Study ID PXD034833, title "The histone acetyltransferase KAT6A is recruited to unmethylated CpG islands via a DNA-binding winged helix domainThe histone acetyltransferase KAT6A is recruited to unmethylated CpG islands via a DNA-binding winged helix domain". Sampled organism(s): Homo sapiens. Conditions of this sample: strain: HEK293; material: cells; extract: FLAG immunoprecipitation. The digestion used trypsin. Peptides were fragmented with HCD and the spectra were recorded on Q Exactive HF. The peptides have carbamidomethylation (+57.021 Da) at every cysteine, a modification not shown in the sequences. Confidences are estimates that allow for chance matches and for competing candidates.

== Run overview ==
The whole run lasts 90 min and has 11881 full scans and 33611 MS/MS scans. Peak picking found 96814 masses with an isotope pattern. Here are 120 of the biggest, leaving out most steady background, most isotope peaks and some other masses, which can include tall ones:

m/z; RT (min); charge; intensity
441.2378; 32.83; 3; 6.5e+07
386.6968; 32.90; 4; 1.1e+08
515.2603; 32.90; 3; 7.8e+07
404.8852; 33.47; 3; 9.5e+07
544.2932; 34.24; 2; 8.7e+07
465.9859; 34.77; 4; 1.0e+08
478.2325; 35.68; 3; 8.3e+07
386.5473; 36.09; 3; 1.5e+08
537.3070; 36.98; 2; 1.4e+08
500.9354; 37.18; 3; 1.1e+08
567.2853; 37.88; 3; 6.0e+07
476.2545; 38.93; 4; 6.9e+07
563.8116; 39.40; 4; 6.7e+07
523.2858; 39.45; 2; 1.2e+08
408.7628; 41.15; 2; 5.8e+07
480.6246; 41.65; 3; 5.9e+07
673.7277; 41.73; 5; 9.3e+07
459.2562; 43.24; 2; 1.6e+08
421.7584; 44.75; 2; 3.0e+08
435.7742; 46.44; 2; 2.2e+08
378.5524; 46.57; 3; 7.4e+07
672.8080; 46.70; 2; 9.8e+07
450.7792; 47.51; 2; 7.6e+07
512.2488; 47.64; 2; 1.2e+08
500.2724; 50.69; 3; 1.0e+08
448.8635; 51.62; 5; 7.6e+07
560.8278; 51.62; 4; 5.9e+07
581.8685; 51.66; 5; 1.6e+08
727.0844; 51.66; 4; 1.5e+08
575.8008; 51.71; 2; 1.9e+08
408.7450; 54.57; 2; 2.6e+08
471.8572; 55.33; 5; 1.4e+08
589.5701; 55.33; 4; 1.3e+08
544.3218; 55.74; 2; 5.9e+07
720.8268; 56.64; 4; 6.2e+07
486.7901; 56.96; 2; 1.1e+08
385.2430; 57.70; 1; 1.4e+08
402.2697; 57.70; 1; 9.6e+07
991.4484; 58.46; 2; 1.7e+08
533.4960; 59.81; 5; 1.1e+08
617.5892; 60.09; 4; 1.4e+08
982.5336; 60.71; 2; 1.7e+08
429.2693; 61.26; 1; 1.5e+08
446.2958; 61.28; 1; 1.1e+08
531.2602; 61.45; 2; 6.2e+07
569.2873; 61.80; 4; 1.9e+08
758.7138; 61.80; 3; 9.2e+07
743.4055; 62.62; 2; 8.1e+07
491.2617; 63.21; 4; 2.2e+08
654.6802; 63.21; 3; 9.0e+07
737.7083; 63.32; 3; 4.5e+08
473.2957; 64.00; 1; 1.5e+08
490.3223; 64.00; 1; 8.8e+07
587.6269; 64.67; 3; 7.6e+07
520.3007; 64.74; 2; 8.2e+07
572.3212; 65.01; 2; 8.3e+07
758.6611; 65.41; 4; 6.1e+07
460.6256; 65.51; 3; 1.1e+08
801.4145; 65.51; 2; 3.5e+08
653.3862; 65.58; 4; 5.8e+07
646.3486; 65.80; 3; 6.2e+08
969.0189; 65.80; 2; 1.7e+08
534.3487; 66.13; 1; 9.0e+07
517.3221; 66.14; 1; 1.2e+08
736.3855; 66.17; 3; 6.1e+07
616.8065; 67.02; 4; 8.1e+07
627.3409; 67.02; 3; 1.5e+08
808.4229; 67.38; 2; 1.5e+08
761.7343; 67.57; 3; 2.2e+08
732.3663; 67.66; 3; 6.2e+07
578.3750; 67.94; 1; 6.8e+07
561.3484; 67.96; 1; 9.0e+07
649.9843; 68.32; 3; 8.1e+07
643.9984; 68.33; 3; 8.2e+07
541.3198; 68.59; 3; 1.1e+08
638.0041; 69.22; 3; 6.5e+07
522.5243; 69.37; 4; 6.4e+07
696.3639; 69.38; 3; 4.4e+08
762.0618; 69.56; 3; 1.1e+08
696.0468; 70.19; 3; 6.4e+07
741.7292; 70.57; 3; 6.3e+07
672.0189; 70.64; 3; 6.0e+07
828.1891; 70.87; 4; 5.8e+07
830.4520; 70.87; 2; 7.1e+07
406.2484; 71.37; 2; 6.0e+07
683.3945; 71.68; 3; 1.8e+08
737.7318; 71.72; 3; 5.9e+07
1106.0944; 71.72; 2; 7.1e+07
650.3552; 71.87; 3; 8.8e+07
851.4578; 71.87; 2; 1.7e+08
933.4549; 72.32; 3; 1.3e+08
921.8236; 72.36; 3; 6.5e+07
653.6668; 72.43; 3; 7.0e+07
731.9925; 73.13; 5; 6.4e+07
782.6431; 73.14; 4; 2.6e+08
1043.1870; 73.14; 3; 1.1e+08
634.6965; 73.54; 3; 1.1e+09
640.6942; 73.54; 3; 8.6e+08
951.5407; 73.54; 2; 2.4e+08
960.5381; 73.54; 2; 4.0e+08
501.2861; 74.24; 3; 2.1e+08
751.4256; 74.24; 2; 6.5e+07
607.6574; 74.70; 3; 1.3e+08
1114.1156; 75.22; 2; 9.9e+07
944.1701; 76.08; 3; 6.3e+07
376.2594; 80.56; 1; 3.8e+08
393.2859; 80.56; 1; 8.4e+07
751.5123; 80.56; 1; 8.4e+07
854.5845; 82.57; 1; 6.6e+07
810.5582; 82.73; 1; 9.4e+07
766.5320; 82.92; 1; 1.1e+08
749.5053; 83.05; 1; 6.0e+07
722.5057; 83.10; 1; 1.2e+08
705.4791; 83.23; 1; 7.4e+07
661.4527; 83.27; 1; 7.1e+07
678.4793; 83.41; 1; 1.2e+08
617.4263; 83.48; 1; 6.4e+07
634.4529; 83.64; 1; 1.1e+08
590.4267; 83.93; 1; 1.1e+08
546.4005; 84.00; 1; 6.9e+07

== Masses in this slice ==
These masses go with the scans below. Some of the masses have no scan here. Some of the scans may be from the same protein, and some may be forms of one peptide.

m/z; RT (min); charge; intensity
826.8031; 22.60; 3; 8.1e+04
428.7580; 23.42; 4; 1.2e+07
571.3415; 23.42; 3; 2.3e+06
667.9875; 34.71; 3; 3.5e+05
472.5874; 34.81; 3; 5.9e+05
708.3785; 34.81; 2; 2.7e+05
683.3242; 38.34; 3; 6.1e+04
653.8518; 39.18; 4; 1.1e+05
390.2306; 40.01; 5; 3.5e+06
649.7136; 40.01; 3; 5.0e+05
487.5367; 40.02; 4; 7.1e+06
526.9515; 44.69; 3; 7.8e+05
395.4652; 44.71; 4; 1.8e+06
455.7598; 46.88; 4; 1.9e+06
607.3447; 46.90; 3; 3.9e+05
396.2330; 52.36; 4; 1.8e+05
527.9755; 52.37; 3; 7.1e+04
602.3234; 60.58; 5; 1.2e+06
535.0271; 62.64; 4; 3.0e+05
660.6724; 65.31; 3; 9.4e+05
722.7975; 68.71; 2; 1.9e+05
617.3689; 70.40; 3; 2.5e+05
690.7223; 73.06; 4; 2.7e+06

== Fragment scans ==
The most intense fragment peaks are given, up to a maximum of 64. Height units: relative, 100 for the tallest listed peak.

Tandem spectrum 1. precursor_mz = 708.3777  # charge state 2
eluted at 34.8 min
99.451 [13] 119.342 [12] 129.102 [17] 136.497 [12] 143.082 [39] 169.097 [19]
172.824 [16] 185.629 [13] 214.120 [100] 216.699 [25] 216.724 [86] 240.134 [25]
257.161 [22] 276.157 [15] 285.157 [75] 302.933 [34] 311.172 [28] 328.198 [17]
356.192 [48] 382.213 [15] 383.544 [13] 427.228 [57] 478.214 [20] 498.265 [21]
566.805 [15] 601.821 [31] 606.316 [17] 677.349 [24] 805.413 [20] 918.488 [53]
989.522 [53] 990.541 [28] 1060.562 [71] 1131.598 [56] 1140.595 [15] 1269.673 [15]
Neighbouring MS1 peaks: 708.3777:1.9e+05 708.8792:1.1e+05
Rank 1: AAAAAAALQAKSDEK
Chance of being right: 99%
Protein: Large ribosomal subunit protein uL4 (RPL4, P36578)
Fragment assignments: 214.120 b3; 285.157 b4; 1060.562 y10; 427.228 b6; 1131.598 y11; 989.522 y9; 918.488 y8; 356.192 b5; 143.082 b2; 601.821 y12++; 677.349 y6; 257.161 a4; 498.265 b7; 805.413 y7; 478.214 y4; 606.316 y5; 328.198 a5; 129.102 y1-H2O; 1140.595 b13; 276.157 y2

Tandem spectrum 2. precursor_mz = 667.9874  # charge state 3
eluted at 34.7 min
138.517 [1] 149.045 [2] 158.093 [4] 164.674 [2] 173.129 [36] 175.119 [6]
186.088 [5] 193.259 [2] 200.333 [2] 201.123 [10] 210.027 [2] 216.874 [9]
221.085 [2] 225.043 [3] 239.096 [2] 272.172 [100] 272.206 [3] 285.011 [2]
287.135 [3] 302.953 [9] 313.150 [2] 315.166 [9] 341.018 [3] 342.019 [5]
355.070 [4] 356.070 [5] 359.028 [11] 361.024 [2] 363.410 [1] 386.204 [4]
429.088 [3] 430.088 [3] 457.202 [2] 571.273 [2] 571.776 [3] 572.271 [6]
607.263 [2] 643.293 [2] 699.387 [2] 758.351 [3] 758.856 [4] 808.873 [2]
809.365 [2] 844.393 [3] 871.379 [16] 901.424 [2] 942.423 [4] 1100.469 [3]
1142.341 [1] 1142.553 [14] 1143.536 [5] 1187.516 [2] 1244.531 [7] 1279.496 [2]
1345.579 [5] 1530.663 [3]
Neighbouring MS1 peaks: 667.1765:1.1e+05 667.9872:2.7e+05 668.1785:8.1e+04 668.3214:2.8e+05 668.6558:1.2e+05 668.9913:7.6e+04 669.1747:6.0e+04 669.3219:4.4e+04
Rank 1: TVNATGSSAAPGSSDKPSDPR
Chance of being right: 99%
Protein: Zinc finger CCCH domain-containing protein 4 (ZC3H4, Q9UPT8)
Fragment assignments: 272.172 y2; 173.129 a2; 1142.553 y11; 201.123 b2; 315.166 b3; 175.119 y1; 572.271 internal-PGSSDK; 186.088 internal-NA; 158.093 y1-NH3; 758.856 y16++ iso1; 942.423 y20-NH3++; 386.204 b4; 287.135 internal-NAT; 758.351 y16++; 571.776 y11++; 844.393 y18++; 571.273 y5; 901.424 y8; 808.873 y17++; 313.150 internal-APGS; 457.202 y4-NH3; 699.387 y6

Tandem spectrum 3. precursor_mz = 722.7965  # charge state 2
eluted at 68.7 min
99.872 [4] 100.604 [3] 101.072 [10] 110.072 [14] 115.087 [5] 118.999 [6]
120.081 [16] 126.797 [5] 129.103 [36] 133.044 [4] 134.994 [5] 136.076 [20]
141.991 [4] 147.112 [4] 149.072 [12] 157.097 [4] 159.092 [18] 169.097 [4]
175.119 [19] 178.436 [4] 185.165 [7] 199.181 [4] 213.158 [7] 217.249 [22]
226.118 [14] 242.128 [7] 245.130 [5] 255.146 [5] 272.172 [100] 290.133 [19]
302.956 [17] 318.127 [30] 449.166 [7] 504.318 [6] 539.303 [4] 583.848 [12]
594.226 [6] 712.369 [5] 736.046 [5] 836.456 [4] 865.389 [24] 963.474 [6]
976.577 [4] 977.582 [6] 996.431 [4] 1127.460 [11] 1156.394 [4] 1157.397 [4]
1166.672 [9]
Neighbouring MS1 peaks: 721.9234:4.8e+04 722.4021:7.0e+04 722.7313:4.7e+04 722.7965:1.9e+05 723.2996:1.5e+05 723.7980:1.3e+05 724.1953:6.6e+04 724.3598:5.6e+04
Rank 1: WMMMPSYMDPR
Chance of being right: 99%
Protein: Protein PRRC2B (PRRC2B, Q5JSZ5)
Fragment assignments: 272.172 y2; 318.127 b2; 865.389 y7; 136.076 imm. Y; 175.119 y1; 290.133 a2; 159.092 imm. W; 1127.460 y9; 449.166 b3; 594.226 internal-PSYMD; 255.146 y2-NH3; 996.431 y8

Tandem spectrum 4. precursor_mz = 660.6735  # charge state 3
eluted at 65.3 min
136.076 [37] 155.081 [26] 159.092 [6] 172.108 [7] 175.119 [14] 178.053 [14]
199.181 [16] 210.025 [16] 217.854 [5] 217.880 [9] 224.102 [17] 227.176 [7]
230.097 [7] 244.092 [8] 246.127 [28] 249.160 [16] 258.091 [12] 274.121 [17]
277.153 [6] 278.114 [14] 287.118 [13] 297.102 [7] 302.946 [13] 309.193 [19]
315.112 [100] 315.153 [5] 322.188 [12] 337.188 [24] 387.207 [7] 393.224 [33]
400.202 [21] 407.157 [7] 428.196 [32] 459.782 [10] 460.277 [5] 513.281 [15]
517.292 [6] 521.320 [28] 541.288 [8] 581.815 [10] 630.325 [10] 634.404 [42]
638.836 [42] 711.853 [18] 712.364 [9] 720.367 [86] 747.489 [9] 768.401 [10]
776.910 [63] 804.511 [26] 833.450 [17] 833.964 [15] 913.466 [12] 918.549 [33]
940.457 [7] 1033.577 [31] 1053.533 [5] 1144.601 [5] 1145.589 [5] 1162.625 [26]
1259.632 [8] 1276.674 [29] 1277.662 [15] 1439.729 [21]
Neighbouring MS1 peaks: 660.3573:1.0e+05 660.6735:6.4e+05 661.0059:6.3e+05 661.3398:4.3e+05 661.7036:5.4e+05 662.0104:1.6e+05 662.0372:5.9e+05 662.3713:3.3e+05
Rank 1: GPCIIYNEDNGIIKAFR
Chance of being right: 99%
Protein: Large ribosomal subunit protein uL4 (RPL4, P36578)
Fragment assignments: 315.112 b3; 720.367 y12++; 776.910 y13++; 634.404 y5; 638.836 y11++; 136.076 imm. Y; 918.549 y8; 393.224 y3; 428.196 b4; 1033.577 y9; 1276.674 y11; 521.320 y4; 246.127 internal-CI-CO; 804.511 y7; 155.081 b2; 1162.625 y10; 1439.729 y12; 400.202 a4; 309.193 y5-NH3++; 711.853 y12-NH3++; 274.121 internal-CI; 833.450 y14++; 199.181 internal-II-CO; 249.160 internal-IY-CO; 175.119 y1; 278.114 internal-YN; 287.118 a3; 258.091 internal-PC; 913.466 y15++; 322.188 y2; 581.815 y10++; 459.782 y8++; 630.325 y11-NH3++; 768.401 y13-NH3++; 747.489 y6; 541.288 b5; 1259.632 y11-NH3; 244.092 internal-NE; 387.207 internal-CII; 297.102 b3-H2O; 407.157 internal-YNE; 230.097 internal-PC-CO; 227.176 internal-II; 277.153 internal-IY; 517.292 y9++; 1144.601 y10-H2O; 1145.589 y10-NH3

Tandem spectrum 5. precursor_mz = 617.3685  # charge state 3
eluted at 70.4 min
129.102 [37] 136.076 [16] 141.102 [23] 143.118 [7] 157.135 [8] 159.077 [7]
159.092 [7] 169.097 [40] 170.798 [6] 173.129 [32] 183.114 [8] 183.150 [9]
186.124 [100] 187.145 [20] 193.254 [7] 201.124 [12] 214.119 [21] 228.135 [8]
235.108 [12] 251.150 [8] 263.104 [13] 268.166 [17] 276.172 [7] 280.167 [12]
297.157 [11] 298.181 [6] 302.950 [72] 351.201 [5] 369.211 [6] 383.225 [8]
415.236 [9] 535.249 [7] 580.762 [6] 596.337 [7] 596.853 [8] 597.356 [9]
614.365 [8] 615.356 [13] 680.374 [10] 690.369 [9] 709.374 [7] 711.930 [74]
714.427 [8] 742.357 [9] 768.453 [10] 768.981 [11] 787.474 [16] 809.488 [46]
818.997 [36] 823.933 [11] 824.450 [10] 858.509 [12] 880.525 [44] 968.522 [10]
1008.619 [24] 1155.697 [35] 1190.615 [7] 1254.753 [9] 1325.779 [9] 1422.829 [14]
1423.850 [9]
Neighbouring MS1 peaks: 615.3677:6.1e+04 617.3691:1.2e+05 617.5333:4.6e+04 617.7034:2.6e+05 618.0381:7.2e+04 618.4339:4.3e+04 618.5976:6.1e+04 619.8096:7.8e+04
Rank 1: NVTLPAVFKAPIRPDIV
Chance of being right: 99%
Protein: Large ribosomal subunit protein uL4 (RPL4, P36578)
Fragment assignments: 186.124 a2; 711.930 y13++; 809.488 y7; 880.525 y8; 169.097 internal-PA; 818.997 y15++; 1155.697 y10; 173.129 internal-VT-CO; 1008.619 y9; 141.102 internal-PA-CO; 214.119 b2; 268.166 internal-PAV; 1422.829 y13; 858.509 b16-NH3++; 201.124 internal-VT; 297.157 b3-H2O; 415.236 internal-PAVF; 1325.779 y12; 1254.753 y11; 183.114 internal-VT-H2O; 614.365 internal-PAVFKA; 276.172 internal-FK; 596.337 b6

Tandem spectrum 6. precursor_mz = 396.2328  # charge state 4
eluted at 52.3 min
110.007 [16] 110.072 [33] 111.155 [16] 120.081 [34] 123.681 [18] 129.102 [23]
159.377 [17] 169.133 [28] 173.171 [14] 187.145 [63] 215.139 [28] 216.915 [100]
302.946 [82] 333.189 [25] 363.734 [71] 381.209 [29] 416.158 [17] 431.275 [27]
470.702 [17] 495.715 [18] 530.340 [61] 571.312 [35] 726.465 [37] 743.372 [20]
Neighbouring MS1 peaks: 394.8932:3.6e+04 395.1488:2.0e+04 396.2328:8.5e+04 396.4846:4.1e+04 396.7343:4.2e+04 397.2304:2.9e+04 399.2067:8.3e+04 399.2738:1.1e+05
Rank 1: LTLLHYDPVVKQR
Chance of being right: 90%
Protein: Large ribosomal subunit protein bL33m (MRPL33, O75394)
Fragment assignments: 363.734 y6++; 187.145 a2; 530.340 y4; 726.465 y6; 571.312 y9++; 110.072 imm. H; 381.209 y9+++; 215.139 b2; 431.275 y3; 416.158 internal-HYD

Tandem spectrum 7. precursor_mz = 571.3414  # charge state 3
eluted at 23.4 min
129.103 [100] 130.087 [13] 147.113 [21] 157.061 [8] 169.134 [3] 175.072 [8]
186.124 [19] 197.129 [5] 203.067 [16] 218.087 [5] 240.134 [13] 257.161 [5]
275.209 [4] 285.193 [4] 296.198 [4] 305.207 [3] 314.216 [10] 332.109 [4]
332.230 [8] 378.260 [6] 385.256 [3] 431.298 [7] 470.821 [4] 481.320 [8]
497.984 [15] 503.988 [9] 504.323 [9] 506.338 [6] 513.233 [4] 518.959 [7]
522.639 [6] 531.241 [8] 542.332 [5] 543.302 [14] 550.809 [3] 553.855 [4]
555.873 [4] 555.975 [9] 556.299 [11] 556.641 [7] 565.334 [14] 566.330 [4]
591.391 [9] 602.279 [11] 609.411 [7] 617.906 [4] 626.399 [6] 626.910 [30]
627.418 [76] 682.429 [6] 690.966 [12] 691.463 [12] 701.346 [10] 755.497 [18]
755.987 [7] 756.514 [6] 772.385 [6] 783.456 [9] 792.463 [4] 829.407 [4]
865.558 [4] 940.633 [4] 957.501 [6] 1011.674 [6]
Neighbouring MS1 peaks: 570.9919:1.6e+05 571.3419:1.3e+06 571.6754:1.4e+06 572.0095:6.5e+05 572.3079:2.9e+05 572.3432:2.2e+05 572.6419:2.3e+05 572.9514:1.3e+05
Rank 1: SDEKAAVAGKKPVVGKK
Chance of being right: 99%
Protein: Large ribosomal subunit protein uL4 (RPL4, P36578)
Fragment assignments: 129.103 y1-H2O; 627.418 y6; 626.910 y13++; 147.113 y1; 186.124 internal-GK; 203.067 b2; 565.334 prec-H2O+++; 543.302 b11++; 130.087 y1-NH3; 602.279 b6; 314.216 y6++; 701.346 b7; 504.323 y15+++ iso1; 591.391 y12++; 503.988 y15+++; 783.456 b16++; 531.241 b5; 332.230 y3; 175.072 a2; 431.298 y4; 1011.674 y10; 378.260 y7++; 506.338 y10++; 772.385 b8; 957.501 b10; 542.332 y16+++; 257.161 internal-AGK; 197.129 internal-PV; 940.633 y9; 513.233 b5-H2O; 332.109 b3; 829.407 b9; 275.209 y2; 470.821 y9++; 285.193 internal-VGK; 555.873 y11++; 296.198 internal-PVV; 169.134 internal-PV-CO; 385.256 internal-AGKK

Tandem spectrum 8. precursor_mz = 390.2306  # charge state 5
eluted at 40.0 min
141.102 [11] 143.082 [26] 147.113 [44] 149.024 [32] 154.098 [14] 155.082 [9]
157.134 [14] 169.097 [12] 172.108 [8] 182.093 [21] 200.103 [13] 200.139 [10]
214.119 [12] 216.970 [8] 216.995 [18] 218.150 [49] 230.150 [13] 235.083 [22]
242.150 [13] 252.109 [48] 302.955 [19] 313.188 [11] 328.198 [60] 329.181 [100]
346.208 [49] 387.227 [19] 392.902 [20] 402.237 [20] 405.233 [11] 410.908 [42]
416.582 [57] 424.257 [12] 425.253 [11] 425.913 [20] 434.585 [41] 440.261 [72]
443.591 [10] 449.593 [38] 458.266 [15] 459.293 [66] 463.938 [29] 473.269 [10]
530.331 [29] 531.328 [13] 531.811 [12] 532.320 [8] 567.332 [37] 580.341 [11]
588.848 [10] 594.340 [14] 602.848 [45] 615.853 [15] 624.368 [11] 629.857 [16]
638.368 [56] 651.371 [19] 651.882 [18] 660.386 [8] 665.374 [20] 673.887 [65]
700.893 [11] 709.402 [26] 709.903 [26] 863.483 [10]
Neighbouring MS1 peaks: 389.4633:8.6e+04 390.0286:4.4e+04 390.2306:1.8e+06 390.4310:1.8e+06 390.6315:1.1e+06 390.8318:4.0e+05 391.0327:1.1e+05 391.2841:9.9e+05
Rank 1: NHKLRVDKAAAAAAALQAK
Chance of being right: 99%
Protein: Large ribosomal subunit protein uL4 (RPL4, P36578)
Fragment assignments: 329.181 y3-NH3; 459.293 y4; 673.887 b13++; 328.198 y3-H2O; 638.368 b12++; 346.208 y3; 218.150 y2; 252.109 b2; 602.848 b11++; 147.113 y1; 449.593 b13+++; 567.332 b10++; 530.331 y5; 709.903 b14++ iso1; 143.082 internal-AA; 709.402 b14++; 235.083 b2-NH3; 182.093 b3-NH3++; 402.237 b11+++; 665.374 b13-NH3++; 425.913 b12+++; 629.857 b12-NH3++; 594.340 b11-NH3++; 230.150 y4++; 200.103 internal-QA; 242.150 internal-LQ; 214.119 internal-AAA; 531.811 b9++; 313.188 internal-ALQ; 700.893 b14-NH3++; 863.483 b7; 200.139 y2-H2O; 473.269 b14+++; 172.108 internal-QA-CO

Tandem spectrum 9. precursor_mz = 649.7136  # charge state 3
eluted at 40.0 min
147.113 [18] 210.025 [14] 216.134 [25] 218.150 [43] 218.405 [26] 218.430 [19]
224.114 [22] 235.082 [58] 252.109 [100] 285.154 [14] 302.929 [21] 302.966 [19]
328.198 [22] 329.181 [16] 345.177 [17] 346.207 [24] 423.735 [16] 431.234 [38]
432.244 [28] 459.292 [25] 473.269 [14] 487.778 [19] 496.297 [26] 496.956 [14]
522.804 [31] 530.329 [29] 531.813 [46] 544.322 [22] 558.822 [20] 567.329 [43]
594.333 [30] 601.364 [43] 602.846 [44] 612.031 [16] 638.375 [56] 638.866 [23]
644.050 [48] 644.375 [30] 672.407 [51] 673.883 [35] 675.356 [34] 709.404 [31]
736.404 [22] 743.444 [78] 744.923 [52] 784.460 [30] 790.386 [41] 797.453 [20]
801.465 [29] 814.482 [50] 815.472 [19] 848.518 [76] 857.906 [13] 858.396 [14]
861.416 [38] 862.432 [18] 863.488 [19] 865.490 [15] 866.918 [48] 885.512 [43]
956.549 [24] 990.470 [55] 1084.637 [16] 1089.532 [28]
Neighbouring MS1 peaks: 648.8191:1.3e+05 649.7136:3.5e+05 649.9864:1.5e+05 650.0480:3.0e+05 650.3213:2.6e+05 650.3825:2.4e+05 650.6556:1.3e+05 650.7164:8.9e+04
The same neutral mass as scan 8, in a different charge state and at about the same time. Recurring here: that scan's b12++, b13++, b14++, y1, y2, y3, y4 and y5.
Rank 1: NHKLRVDKAAAAAAALQAK
Chance of being right: 99%
Protein: Large ribosomal subunit protein uL4 (RPL4, P36578)
Fragment assignments: 252.109 b2; 743.444 y8; 848.518 y17++; 235.082 b2-NH3; 638.375 b12++; 744.923 b15++; 672.407 y7; 814.482 y9; 644.050 prec-NH3+++; 531.813 b9++; 602.846 b11++; 601.364 y6; 885.512 y10; 218.150 y2; 567.329 b10++; 673.883 b13++; 709.404 b14++; 522.804 b9-H2O++; 784.460 y16++; 594.333 b11-NH3++; 801.465 b16++; 530.329 y5; 432.244 b7++; 496.297 b8++; 459.292 y4; 346.207 y3; 956.549 y11; 736.404 b15-NH3++; 328.198 y7-NH3++; 224.114 a2; 558.822 b10-NH3++; 797.453 y9-NH3; 487.778 b8-NH3++; 863.488 b7; 147.113 y1; 1084.637 y12; 423.735 b7-NH3++; 329.181 y3-NH3; 865.490 b17++; 285.154 internal-AAAA

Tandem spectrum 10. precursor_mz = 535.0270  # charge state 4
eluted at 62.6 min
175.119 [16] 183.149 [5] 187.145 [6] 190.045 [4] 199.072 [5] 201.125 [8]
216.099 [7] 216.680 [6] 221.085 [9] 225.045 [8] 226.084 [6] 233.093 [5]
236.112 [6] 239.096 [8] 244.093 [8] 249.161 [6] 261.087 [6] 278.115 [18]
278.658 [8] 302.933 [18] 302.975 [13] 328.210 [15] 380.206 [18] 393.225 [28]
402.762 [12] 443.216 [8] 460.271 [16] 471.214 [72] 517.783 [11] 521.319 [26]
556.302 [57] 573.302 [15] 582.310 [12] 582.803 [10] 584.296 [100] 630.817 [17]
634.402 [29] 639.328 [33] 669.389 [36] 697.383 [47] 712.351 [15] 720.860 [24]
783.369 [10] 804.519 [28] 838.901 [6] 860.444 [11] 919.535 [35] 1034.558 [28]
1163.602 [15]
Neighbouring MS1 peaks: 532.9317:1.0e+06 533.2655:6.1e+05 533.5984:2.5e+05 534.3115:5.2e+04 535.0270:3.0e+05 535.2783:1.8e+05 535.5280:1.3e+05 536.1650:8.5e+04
Compared with scan 4, this peptide measures about 157.08 Da heavier. Shared peaks include scan 4's y1, y3, y4, y5 and y7.
Rank 1: RGPCIIYNEDN[+0.9840]GIIKAFR
Chance of being right: 99%
Protein: Large ribosomal subunit protein uL4 (RPL4, P36578)
Fragment assignments: 584.296 b5; 471.214 b4; 556.302 y14+++; 697.383 b6; 669.389 a6; 919.535 y8; 639.328 y11++; 634.402 y5; 804.519 y7; 1034.558 y9; 393.225 y3; 521.319 y4; 720.860 y12++; 278.115 internal-YN; 630.817 y11-NH3++; 175.119 y1; 460.271 y8++; 712.351 y12-NH3++; 1163.602 y10; 573.302 y10-H2O++; 582.310 y10++; 402.762 y7++; 517.783 y9++; 860.444 b7; 443.216 a4; 244.093 internal-NE; 216.099 internal-NE-CO; 226.084 internal-NE-H2O; 236.112 b4++

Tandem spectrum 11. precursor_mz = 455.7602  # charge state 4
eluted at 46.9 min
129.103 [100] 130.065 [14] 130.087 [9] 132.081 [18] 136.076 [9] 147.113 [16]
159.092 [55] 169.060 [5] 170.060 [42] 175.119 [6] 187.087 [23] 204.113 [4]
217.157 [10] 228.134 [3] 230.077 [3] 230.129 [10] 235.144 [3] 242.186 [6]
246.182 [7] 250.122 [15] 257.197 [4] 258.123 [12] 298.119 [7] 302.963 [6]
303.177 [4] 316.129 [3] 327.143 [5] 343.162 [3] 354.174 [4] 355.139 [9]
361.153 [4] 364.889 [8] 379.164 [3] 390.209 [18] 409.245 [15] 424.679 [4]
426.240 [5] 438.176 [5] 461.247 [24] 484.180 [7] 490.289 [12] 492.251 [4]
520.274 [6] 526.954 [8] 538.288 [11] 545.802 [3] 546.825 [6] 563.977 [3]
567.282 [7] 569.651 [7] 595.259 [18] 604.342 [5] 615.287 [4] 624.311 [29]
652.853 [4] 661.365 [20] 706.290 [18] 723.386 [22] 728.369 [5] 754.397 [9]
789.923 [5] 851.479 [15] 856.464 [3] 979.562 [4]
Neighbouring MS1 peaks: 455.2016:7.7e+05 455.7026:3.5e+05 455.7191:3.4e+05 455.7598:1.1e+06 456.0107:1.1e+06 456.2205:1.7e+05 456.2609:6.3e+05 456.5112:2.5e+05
Rank 1: LKAWNDIKKVYASQR
Chance of being right: 99%
Protein: Large ribosomal subunit protein uL4 (RPL4, P36578)
Fragment assignments: 159.092 imm. W; 624.311 y5; 461.247 y4; 723.386 y6; 661.365 y11++; 390.209 y3; 851.479 y7; 490.289 y8++; 136.076 imm. Y; 754.397 y12++; 526.954 y13+++; 364.889 y9+++; 569.651 y14+++; 242.186 b2; 546.825 y9++; 175.119 y1; 789.923 y13++; 426.240 y7++; 728.369 b6; 604.342 y10++; 652.853 y11-NH3++; 979.562 y8; 303.177 y2; 343.162 internal-NDI

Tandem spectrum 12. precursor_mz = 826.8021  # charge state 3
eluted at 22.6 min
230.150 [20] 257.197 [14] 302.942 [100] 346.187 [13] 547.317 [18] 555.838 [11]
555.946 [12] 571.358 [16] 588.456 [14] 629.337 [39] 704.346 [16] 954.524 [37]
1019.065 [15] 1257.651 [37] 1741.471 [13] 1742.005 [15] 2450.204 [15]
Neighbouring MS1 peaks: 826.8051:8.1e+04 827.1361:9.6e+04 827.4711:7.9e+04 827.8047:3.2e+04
Rank 1: AAATKKPAPEKKPAEKKPTTEEK
Chance of being right: 60%
Other possibilities: something else, probability 40%
Protein: Large ribosomal subunit protein uL4 (RPL4, P36578), if the peptide is right
Fragment assignments: 629.337 y11++; 1257.651 y11; 954.524 y17++; 230.150 internal-TK; 547.317 b11++; 704.346 y6; 571.358 b6; 257.197 internal-KK

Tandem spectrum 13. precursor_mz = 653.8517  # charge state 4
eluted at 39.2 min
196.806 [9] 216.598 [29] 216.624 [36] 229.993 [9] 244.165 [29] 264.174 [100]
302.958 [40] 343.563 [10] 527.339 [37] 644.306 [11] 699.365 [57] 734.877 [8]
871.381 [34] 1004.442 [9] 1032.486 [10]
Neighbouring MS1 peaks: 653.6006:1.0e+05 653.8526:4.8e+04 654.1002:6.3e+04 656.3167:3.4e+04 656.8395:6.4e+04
Rank 1: ILKTVNATGSSAAPGSSDKPSDPRVR selected as M+1
Chance of being right: 60%
Other possibilities: something else, probability 40%
Protein: Zinc finger CCCH domain-containing protein 4 (ZC3H4, Q9UPT8), if the peptide is right
Fragment assignments: 264.174 y4++; 699.365 y13++; 527.339 y4; 734.877 y14++

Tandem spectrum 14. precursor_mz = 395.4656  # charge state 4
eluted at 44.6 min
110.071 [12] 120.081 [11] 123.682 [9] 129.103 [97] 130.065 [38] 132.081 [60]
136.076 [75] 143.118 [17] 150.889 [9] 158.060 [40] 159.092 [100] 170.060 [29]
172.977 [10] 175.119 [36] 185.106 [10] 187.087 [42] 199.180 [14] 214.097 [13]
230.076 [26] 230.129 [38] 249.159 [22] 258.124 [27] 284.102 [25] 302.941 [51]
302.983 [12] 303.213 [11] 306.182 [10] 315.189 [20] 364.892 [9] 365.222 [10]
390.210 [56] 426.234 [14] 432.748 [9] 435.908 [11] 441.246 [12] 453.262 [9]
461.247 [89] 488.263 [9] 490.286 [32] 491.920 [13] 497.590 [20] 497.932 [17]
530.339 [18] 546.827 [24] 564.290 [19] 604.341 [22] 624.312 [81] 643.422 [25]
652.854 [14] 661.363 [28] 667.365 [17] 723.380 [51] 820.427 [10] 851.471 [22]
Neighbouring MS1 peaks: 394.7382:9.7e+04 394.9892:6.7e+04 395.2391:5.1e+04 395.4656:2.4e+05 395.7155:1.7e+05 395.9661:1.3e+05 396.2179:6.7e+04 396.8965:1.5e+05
Against scan 11, the neutral mass is about 241.18 Da lighter. Shared peaks include that scan's y6, y7, y7++, y8++, y9++, y9+++, y10++ and y11++.
Rank 1: AWNDIKKVYASQR
Chance of being right: 99%
Protein: Large ribosomal subunit protein uL4 (RPL4, P36578)
Fragment assignments: 159.092 imm. W; 461.247 y4; 624.312 y5; 136.076 imm. Y; 390.210 y3; 723.380 y6; 230.129 a2; 175.119 y1; 490.286 y8++; 661.363 y11++; 258.124 b2; 230.076 internal-ND; 546.827 y9++; 851.471 y7; 604.341 y10++; 426.234 y7++; 652.854 y11-NH3++; 441.246 y11+++; 364.892 y9+++

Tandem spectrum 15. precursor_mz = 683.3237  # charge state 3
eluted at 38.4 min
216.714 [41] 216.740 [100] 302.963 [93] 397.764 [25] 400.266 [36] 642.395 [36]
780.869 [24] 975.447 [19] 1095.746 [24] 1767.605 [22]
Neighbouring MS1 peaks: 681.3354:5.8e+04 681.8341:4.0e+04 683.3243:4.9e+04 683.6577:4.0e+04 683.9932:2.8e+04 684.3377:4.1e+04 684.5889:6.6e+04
Rank 1: VASETHSEGSEYEELPKR
Chance of being right: 60%
Other possibilities: something else, probability 40%
Protein: Protein PRRC2B (PRRC2B, Q5JSZ5), if the peptide is right
Fragment assignments: 642.395 y5; 400.266 y3; 780.869 y13++

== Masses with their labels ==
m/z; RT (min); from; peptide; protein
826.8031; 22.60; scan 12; AAATKKPAPEKKPAEKKPTTEEK (uncertain); RPL4, if the peptide is right
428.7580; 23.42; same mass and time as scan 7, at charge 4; SDEKAAVAGKKPVVGKK; RPL4
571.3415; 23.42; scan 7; SDEKAAVAGKKPVVGKK; RPL4
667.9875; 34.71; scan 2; TVNATGSSAAPGSSDKPSDPR; ZC3H4
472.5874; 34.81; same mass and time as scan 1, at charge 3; AAAAAAALQAKSDEK; RPL4
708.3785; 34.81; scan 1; AAAAAAALQAKSDEK; RPL4
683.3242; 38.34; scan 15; VASETHSEGSEYEELPKR (uncertain); PRRC2B, if the peptide is right
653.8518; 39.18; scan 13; ILKTVNATGSSAAPGSSDKPSDPRVR selected as M+1 (uncertain); ZC3H4, if the peptide is right
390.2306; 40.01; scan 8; NHKLRVDKAAAAAAALQAK; RPL4
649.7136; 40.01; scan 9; NHKLRVDKAAAAAAALQAK; RPL4
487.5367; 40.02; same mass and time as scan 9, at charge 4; NHKLRVDKAAAAAAALQAK; RPL4
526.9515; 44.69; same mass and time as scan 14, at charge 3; AWNDIKKVYASQR; RPL4
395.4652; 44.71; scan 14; AWNDIKKVYASQR; RPL4
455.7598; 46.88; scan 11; LKAWNDIKKVYASQR; RPL4
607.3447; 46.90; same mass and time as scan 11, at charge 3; LKAWNDIKKVYASQR; RPL4
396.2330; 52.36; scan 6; LTLLHYDPVVKQR; MRPL33
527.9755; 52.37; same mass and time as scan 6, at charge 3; LTLLHYDPVVKQR; MRPL33
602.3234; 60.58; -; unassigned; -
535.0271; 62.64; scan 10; RGPCIIYNEDN[+0.9840]GIIKAFR; RPL4
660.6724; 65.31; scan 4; GPCIIYNEDNGIIKAFR; RPL4
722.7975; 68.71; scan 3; WMMMPSYMDPR; PRRC2B
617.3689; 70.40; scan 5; NVTLPAVFKAPIRPDIV; RPL4
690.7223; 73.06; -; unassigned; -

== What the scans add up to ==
- Scans 1, 4, 5, 7, 8, 9, 10, 11 and 14: 8 peptides of Large ribosomal subunit protein uL4 (RPL4, P36578). These scans cover residues 21-37, 174-188, 205-222 and 346-381 of its 427 residues. Scan 12 may belong here too.